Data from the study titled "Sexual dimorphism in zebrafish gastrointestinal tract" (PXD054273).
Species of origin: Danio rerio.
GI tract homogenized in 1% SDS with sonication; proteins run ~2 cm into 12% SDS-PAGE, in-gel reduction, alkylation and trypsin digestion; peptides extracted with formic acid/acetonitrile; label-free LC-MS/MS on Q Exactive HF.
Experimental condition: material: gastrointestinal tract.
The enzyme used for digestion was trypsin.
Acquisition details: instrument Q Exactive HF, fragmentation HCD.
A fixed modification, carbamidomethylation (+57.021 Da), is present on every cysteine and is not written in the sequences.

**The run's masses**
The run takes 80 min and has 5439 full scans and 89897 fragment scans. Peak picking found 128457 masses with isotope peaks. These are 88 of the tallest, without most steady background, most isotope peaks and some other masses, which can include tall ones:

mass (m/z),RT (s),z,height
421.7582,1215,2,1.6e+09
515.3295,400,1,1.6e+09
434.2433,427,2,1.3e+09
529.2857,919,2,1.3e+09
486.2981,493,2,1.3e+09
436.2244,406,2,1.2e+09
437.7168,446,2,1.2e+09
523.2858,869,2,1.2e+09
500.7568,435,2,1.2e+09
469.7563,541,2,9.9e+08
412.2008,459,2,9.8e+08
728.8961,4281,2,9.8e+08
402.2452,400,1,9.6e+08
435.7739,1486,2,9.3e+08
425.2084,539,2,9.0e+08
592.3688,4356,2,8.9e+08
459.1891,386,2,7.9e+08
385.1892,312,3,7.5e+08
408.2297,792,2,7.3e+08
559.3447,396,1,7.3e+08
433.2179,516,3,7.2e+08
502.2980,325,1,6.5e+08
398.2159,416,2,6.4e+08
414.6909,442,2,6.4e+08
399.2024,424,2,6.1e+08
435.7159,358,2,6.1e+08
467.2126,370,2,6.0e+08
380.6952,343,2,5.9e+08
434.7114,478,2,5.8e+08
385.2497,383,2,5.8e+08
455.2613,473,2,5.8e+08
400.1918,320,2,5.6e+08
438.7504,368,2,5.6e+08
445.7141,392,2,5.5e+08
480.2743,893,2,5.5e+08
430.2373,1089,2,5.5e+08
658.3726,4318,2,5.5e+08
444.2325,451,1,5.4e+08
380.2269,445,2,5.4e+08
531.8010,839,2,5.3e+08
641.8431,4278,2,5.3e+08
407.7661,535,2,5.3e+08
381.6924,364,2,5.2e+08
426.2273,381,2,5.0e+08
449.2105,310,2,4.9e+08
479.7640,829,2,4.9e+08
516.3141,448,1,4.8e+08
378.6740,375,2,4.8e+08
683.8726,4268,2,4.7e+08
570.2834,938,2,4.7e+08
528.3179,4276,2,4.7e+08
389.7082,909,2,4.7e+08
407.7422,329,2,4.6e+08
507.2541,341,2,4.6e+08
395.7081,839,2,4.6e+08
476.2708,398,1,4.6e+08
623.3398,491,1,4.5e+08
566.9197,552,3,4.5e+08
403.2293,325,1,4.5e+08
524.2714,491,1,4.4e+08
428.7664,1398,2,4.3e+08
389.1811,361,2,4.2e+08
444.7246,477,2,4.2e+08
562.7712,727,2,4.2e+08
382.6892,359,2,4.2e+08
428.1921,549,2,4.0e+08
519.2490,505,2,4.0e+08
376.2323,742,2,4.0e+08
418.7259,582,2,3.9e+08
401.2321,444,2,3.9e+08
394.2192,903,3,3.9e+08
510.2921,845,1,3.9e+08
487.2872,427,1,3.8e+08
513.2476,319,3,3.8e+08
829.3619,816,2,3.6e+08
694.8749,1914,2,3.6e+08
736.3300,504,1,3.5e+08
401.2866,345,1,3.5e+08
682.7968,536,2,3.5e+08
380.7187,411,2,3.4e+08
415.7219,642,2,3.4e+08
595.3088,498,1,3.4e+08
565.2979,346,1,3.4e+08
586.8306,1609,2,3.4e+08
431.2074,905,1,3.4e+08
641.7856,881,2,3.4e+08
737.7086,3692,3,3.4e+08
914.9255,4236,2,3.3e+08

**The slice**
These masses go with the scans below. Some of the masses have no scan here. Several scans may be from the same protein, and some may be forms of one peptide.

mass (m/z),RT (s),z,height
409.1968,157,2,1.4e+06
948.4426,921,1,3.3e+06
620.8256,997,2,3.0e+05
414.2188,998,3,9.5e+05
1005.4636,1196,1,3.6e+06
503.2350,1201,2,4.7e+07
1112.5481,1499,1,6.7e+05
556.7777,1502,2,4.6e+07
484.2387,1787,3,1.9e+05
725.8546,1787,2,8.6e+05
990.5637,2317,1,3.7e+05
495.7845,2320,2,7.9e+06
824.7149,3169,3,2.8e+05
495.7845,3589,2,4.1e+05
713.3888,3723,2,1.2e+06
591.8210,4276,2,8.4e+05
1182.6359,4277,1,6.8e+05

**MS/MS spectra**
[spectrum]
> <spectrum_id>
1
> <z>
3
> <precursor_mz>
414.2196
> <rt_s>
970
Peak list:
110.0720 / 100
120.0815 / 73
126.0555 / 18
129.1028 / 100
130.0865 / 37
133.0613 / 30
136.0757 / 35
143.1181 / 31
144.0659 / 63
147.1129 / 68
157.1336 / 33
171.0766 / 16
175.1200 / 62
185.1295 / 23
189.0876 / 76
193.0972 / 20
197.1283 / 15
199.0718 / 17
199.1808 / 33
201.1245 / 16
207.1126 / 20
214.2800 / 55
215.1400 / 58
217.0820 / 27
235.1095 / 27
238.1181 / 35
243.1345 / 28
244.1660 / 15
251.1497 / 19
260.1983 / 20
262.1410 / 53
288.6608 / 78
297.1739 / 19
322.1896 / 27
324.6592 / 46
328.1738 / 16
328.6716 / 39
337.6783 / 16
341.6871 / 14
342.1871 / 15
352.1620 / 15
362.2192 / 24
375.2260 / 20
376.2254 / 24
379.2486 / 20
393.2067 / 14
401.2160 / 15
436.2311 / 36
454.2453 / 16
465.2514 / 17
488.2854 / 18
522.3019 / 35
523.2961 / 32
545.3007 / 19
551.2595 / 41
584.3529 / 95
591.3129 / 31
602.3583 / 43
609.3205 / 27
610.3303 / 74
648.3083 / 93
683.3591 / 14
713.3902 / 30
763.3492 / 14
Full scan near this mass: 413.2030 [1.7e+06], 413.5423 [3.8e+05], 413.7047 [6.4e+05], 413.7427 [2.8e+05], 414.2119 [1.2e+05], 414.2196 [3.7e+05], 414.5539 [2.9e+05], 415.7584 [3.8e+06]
Assigned peaks: y1 175.1200; y2 322.1896; y3 436.2311; y4 551.2595; y5 648.3083; y5^2+ 324.6592; y6 763.3492; b3 379.2486; b5^2+ 297.1739; b3-NH3 362.2192; b5-NH3^2+ 288.6608; internal-HVD 352.1620; Imm-H 110.0720; Imm-F 120.0815
Sequence: KLHVDPDNFR - almost certain, 99%

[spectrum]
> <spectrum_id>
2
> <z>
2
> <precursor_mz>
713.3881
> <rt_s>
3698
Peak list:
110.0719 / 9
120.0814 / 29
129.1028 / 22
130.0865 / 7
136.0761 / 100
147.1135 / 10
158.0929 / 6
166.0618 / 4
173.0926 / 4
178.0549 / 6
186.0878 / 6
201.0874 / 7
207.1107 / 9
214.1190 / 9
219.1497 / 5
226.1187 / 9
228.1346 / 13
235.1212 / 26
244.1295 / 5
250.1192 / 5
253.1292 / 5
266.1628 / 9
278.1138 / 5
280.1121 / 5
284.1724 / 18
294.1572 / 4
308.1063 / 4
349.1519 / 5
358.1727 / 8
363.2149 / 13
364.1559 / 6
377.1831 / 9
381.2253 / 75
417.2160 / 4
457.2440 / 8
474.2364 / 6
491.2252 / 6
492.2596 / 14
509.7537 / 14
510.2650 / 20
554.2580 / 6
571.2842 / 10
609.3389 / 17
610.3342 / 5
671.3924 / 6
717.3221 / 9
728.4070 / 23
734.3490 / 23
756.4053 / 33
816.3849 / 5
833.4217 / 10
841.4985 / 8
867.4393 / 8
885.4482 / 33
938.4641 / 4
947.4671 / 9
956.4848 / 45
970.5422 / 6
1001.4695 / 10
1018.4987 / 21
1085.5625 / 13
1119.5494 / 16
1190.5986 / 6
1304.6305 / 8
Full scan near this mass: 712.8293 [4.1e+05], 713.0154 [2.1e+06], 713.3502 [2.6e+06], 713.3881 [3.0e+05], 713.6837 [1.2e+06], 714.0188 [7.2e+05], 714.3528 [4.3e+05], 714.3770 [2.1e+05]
Assigned peaks: y6 671.3924; y7 728.4070; y8 841.4985; y9 970.5422; y10 1085.5625; b2 228.1346; y1-NH3 158.0929
Sequence: LNIDEIGPQALSR - highly likely, 90%
Probably mixed in: DKNVNYVNAYAEFVEPHK/3 at m/z 713.02, with y1 147.1135; b2 244.1295; y2 284.1724; b3 358.1727; y3 381.2253; b4 457.2440; b5 571.2842; y5 609.3389; b6 734.3490; y6 756.4053; b7 833.4217; y7 885.4482; b8 947.4671; y8 956.4848; b9 1018.4987; y9 1119.5494; y10 1190.5986; y11 1304.6305

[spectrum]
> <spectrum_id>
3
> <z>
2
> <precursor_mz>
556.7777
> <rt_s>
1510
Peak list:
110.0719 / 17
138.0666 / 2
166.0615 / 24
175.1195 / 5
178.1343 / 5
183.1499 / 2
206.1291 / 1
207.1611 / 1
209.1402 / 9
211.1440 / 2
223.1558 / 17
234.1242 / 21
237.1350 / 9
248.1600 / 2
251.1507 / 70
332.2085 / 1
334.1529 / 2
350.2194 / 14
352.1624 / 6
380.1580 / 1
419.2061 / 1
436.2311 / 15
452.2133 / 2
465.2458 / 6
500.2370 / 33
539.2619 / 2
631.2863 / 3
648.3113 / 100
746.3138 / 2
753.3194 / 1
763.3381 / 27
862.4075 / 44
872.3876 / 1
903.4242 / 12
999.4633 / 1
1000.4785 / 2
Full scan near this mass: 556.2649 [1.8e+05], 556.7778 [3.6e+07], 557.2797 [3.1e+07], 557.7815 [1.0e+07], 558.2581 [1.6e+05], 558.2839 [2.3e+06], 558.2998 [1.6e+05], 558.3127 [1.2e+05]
Relative to scan 1, the neutral mass is about 128.10 Da lighter. The peaks in common include scan 1's y1, y3, y5 and y6. Shifted by that mass: scan 1's b3 to 251.1507 (b2 here).
Assigned peaks: y1 175.1195; y3 436.2311; y5 648.3113; y6 763.3381; y7 862.4075; y8 999.4633; y8^2+ 500.2370; b2 251.1507; b3 350.2194; b4 465.2458; y3-NH3 419.2061; y5-NH3 631.2863; y6-NH3 746.3138; b3-H2O 332.2085; a2 223.1558; internal-HV-CO 209.1402; internal-HV 237.1350; internal-HVD 352.1624; Imm-H 110.0719
Sequence: LHVDPDNFR - almost certain, 99%

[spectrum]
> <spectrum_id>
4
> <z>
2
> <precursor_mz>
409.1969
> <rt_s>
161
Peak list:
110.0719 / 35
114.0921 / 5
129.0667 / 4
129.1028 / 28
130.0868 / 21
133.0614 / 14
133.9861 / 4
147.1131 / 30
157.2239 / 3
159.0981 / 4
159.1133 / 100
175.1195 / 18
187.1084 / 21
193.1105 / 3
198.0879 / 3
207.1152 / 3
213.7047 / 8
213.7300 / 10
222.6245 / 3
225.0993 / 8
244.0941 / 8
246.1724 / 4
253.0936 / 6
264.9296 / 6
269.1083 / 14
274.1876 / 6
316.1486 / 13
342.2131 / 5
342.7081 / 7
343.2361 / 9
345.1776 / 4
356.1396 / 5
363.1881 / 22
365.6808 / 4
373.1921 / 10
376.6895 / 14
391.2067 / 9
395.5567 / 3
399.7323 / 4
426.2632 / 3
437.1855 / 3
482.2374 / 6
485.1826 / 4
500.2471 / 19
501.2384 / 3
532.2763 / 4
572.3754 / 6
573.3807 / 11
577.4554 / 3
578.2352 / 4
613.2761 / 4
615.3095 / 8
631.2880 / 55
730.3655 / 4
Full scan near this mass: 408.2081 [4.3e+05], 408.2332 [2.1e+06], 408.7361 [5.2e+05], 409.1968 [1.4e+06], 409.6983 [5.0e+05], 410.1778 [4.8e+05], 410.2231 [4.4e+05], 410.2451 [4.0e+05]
Assigned peaks: y1 147.1131; y3 363.1881; y4 500.2471; y5 631.2880; y5^2+ 316.1486; y6^2+ 365.6808; b2 187.1084; y1-H2O 129.1028; y1-NH3 130.0868; y3-H2O 345.1776; y4-H2O 482.2374; y5-H2O 613.2761; a2 159.1133; internal-HS 225.0993; internal-MH 269.1083; internal-MHS 356.1396; internal-MHSE 485.1826; Imm-H 110.0719
Sequence: SVMHSEK - almost certain, 99%

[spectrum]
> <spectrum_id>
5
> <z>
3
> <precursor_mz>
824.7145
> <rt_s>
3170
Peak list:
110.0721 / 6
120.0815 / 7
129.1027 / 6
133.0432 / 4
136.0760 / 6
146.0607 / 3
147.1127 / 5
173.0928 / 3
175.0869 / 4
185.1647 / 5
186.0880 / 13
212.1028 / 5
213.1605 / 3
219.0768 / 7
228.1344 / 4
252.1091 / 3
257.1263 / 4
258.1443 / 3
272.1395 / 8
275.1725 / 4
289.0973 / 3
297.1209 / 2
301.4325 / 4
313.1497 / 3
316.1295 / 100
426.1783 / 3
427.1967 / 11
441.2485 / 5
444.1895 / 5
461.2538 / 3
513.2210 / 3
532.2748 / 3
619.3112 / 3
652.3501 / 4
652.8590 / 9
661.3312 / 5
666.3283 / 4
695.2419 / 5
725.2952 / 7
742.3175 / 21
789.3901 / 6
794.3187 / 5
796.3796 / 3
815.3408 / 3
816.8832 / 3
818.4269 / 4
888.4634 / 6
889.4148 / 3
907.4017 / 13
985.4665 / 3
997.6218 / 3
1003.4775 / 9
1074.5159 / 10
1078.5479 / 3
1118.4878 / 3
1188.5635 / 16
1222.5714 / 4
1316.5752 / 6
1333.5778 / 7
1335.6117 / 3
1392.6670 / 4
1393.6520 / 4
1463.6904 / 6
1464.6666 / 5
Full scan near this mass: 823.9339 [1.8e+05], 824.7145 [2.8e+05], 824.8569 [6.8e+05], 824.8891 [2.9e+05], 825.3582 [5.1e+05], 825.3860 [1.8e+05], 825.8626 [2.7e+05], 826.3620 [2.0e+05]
Assigned peaks: y1 147.1127; y2 275.1725; y3 461.2538; y5 661.3312; y6 789.3901; y7 888.4634; y8 1003.4775; y9 1074.5159; y10 1188.5635; y11 1335.6117; y12 1392.6670; y13 1463.6904; y14^2+ 796.3796; y1-H2O 129.1027; y2-NH3 258.1443; y8-H2O 985.4665; y16-H2O^2+ 889.4148; internal-GQA 257.1263; Imm-F 120.0815; Imm-C(cam) 133.0432
Sequence: VCAAM[+15.9949]KFGQAGFNADVQEAWQK - highly likely, 90%

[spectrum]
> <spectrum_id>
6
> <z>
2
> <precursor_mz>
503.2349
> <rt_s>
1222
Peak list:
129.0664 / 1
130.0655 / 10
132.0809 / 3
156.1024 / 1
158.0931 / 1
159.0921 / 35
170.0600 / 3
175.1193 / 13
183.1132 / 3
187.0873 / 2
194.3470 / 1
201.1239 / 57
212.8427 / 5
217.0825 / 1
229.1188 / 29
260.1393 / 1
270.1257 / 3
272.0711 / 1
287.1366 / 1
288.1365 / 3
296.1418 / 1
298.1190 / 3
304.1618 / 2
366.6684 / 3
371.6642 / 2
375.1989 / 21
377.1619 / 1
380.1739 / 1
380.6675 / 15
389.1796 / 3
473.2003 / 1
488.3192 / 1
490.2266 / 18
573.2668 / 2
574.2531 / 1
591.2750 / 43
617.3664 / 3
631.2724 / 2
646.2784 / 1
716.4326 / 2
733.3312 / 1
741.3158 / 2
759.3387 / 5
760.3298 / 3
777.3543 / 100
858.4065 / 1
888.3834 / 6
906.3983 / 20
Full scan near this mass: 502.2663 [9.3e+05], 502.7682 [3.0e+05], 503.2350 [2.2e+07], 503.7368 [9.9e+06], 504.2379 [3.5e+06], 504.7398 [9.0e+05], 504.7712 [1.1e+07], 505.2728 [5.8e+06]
Assigned peaks: y1 175.1193; y2 304.1618; y3 375.1989; y4 490.2266; y5 591.2750; y5^2+ 296.1418; y6 777.3543; y6^2+ 389.1796; y7 906.3983; b2 229.1188; b5 631.2724; y1-NH3 158.0931; y2-NH3 287.1366; y4-NH3 473.2003; y5-H2O 573.2668; y5-NH3 574.2531; y6-H2O 759.3387; y6-NH3 760.3298; y6-H2O^2+ 380.1739; y6-NH3^2+ 380.6675; y7-H2O 888.3834; a2 201.1239; internal-TD 217.0825; internal-WT-CO 260.1393; internal-WT-H2O 270.1257; internal-WT 288.1365; Imm-W 159.0921
Sequence: VEWTDAER - almost certain, 99%

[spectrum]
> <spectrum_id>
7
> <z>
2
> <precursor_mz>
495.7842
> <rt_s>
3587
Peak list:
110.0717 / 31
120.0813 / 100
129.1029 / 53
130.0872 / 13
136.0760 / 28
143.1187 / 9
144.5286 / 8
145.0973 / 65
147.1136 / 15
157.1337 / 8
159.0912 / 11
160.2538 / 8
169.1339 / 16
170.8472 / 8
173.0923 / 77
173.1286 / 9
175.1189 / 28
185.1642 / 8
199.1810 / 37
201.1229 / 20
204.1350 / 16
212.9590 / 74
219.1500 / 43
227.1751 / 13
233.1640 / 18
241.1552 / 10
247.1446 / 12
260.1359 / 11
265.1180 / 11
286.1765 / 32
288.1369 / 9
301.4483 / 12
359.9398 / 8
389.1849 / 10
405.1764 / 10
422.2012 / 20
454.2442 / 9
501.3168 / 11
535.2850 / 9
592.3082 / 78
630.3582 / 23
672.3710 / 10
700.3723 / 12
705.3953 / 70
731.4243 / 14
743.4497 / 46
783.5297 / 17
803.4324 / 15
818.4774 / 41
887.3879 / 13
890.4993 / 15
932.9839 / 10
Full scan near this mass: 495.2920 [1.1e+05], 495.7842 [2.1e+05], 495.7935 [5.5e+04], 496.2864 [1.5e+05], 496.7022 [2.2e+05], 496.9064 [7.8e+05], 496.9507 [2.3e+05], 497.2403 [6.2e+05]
Assigned peaks: y1 147.1136; y2 204.1350; y3 422.2012; y4 535.2850; y5 592.3082; y6 705.3953; y7 818.4774; b2 173.0923; b3 286.1765; y1-H2O 129.1029; y1-NH3 130.0872; y3-NH3 405.1764; a2 145.0973; internal-GLW[+31.9898] 389.1849; Imm-W 159.0912
Sequence: TAILGLW[+31.9898]GK - highly likely, 90%

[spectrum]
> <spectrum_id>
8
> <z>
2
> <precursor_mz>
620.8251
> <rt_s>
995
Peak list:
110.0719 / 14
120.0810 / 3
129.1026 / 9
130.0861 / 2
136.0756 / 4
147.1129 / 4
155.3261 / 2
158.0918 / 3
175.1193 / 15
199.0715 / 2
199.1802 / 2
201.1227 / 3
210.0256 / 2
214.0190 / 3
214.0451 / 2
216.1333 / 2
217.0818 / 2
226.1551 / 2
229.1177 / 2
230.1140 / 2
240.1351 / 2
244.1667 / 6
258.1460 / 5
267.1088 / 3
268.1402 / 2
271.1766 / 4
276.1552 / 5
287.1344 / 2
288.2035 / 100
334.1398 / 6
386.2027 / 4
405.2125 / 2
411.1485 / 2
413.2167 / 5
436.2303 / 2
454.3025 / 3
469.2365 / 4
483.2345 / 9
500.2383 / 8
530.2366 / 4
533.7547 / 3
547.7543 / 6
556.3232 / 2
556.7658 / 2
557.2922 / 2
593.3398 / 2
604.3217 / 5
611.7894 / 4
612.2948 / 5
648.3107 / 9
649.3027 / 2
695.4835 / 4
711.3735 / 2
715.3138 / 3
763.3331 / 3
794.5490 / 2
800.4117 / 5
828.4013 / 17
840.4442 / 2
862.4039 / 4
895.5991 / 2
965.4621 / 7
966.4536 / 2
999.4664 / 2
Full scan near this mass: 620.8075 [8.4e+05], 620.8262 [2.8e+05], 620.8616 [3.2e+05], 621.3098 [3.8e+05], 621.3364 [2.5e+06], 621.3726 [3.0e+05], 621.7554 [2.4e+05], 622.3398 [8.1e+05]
The same neutral mass as scan 1, at another charge and at about the same time. Shared peaks include scan 1's y1, y3, y5 and y6.
Assigned peaks: y1 175.1193; y3 436.2303; y5 648.3107; y6 763.3331; y7 862.4039; y8 999.4664; y8^2+ 500.2383; b5 593.3398; y1-NH3 158.0918; Imm-H 110.0719; Imm-F 120.0810
Sequence: KLHVDPDNFR - almost certain, 99%

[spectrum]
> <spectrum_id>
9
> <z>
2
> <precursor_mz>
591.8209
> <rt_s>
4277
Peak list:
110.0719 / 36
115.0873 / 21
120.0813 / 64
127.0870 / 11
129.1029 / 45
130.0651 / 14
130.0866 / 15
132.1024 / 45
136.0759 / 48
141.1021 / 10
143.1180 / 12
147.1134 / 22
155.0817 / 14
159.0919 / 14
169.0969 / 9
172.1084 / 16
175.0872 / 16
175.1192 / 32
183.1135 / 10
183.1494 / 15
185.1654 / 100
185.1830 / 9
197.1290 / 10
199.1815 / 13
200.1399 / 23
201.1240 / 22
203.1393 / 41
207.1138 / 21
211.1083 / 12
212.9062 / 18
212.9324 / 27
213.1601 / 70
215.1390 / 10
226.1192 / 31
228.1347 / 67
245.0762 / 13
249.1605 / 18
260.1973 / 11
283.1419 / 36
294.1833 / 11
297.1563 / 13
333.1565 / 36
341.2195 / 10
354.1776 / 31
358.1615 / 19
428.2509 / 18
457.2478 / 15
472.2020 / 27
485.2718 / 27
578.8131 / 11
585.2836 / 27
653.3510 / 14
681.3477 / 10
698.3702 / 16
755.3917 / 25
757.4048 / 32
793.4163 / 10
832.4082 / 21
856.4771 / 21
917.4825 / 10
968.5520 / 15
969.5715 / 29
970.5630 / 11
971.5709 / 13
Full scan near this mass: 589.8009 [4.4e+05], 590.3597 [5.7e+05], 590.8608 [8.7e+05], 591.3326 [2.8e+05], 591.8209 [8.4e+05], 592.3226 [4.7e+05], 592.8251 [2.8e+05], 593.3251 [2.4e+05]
Relative to scan 2, the neutral mass is about 243.13 Da lighter. Recurring here: that scan's b2. Shifted by that mass: scan 2's y6 to 428.2509 (y4 here), y7 to 485.2718 (y5 here).
Assigned peaks: y1 132.1024; y2 203.1393; y4 428.2509; y5 485.2718; b2 228.1347; b3 341.2195; b5 585.2836; b6 698.3702; b7 755.3917; b2-NH3 211.1083; b6-NH3 681.3477; a2 200.1399; internal-GPQ 283.1419; internal-PQA 297.1563; internal-GPQA 354.1776; internal-IDE 358.1615; internal-NIDE 472.2020
Sequence: LNIDEIGPQAL - almost certain, 99%

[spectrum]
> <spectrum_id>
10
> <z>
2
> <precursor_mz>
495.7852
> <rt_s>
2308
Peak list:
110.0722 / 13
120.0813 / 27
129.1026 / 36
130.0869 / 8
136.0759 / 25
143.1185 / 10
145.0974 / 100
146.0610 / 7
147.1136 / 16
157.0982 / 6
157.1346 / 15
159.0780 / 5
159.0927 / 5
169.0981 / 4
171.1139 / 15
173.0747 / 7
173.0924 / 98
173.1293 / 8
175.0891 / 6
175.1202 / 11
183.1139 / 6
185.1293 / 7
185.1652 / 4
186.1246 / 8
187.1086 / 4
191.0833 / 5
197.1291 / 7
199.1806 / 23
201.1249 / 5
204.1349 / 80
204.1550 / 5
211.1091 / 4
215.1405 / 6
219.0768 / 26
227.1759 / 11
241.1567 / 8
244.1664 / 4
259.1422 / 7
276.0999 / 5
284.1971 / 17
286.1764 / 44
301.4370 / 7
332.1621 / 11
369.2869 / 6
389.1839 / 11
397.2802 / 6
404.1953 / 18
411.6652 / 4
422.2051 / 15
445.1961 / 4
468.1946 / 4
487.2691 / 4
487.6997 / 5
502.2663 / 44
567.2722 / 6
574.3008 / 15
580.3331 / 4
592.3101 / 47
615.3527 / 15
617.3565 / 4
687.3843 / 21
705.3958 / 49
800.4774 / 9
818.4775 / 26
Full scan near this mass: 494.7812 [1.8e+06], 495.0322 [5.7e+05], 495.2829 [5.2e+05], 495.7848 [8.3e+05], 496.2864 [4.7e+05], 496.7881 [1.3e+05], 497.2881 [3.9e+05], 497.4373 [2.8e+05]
Same precursor as scan 7, but 21 min earlier. Recurring here: that scan's b2, b3, y1, y2, y3, y5, y6 and y7.
Assigned peaks: y1 147.1136; y2 204.1349; y3 422.2051; y5 592.3101; y6 705.3958; y7 818.4775; b2 173.0924; b3 286.1764; y1-H2O 129.1026; y1-NH3 130.0869; y2-H2O 186.1246; y2-NH3 187.1086; y3-H2O 404.1953; a2 145.0974; precursor-NH3^2+ 487.2691; internal-LG-CO 143.1185; internal-AI-CO 157.1346; internal-LG 171.1139; internal-AI 185.1293; internal-IL-CO 199.1806; internal-IL 227.1759; internal-W[+31.9898]G 276.0999; internal-ILG 284.1971; internal-LW[+31.9898] 332.1621; internal-GLW[+31.9898] 389.1839; internal-ILGL 397.2802; internal-LGLW[+31.9898] 502.2663; Imm-W 159.0927
Sequence: TAILGLW[+31.9898]GK - highly likely, 90%

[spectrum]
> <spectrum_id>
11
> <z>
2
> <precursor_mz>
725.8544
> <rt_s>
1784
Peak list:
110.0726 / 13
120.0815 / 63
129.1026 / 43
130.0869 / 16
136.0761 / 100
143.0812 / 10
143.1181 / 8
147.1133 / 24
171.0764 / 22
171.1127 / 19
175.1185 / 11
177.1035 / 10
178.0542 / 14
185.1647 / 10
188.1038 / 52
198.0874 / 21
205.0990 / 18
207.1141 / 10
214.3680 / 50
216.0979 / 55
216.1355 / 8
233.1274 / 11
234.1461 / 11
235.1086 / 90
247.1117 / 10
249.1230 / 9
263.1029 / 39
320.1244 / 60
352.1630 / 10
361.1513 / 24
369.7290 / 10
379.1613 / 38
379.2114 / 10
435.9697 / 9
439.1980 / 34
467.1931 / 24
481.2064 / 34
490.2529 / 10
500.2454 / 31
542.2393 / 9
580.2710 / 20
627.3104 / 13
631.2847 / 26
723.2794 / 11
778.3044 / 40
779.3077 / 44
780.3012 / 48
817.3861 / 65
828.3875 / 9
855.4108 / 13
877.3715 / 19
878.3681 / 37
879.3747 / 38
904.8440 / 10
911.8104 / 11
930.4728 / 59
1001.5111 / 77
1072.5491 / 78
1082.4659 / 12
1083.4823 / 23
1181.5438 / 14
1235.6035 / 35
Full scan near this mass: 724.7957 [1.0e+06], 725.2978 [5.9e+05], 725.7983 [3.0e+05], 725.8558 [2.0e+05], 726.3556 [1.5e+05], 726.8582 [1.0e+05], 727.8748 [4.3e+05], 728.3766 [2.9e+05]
Against scan 4, the neutral mass is about 633.32 Da heavier. Shared peaks include that scan's y1, y4 and y5.
Assigned peaks: y1 147.1133; y4 500.2454; y5 631.2847; y7 817.3861; y8 930.4728; y9 1001.5111; y10 1072.5491; y11 1235.6035; b2 216.0979; b3 379.1613; y1-H2O 129.1026; y1-NH3 130.0869; b2-H2O 198.0874; b3-H2O 361.1513; a2 188.1038; internal-AA 143.0812; internal-YA-CO 207.1141; internal-YA 235.1086; Imm-H 110.0726; Imm-Y 136.0761
Sequence: NTYAALSVMHSEK - almost certain, 99%

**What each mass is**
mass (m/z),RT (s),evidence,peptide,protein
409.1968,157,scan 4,SVMHSEK,ba1 (or a close relative)
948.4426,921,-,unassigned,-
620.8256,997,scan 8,KLHVDPDNFR,ba1 (or a close relative)
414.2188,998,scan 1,KLHVDPDNFR,ba1 (or a close relative)
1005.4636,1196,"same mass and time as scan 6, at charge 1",VEWTDAER,ba1 (or a close relative)
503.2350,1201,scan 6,VEWTDAER,ba1 (or a close relative)
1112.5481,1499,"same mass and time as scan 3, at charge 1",LHVDPDNFR,ba1 (or a close relative)
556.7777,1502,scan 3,LHVDPDNFR,ba1 (or a close relative)
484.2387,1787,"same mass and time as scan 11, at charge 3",NTYAALSVMHSEK,ba1 (or a close relative)
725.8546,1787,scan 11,NTYAALSVMHSEK,ba1 (or a close relative)
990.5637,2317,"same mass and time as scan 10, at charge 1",TAILGLW[+31.9898]GK,ba1 (or a close relative)
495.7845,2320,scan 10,TAILGLW[+31.9898]GK,ba1 (or a close relative)
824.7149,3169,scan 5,VCAAM[+15.9949]KFGQAGFNADVQEAWQK,ba1 (or a close relative)
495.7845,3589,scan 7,TAILGLW[+31.9898]GK,ba1 (or a close relative)
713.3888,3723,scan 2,LNIDEIGPQALSR,ba1 (or a close relative)
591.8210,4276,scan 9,LNIDEIGPQAL,ba1 (or a close relative)
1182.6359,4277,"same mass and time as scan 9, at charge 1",LNIDEIGPQAL,ba1 (or a close relative)

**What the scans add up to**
- Scans 1, 2, 3, 4, 5, 6, 7, 8, 9, 10 and 11: 9 peptides of Hemoglobin subunit beta-1 (ba1, Q90486). These scans cover residues 2-31, 84-105 and 113-134 of its 148 residues. 6 of the peptides could also come from a close relative.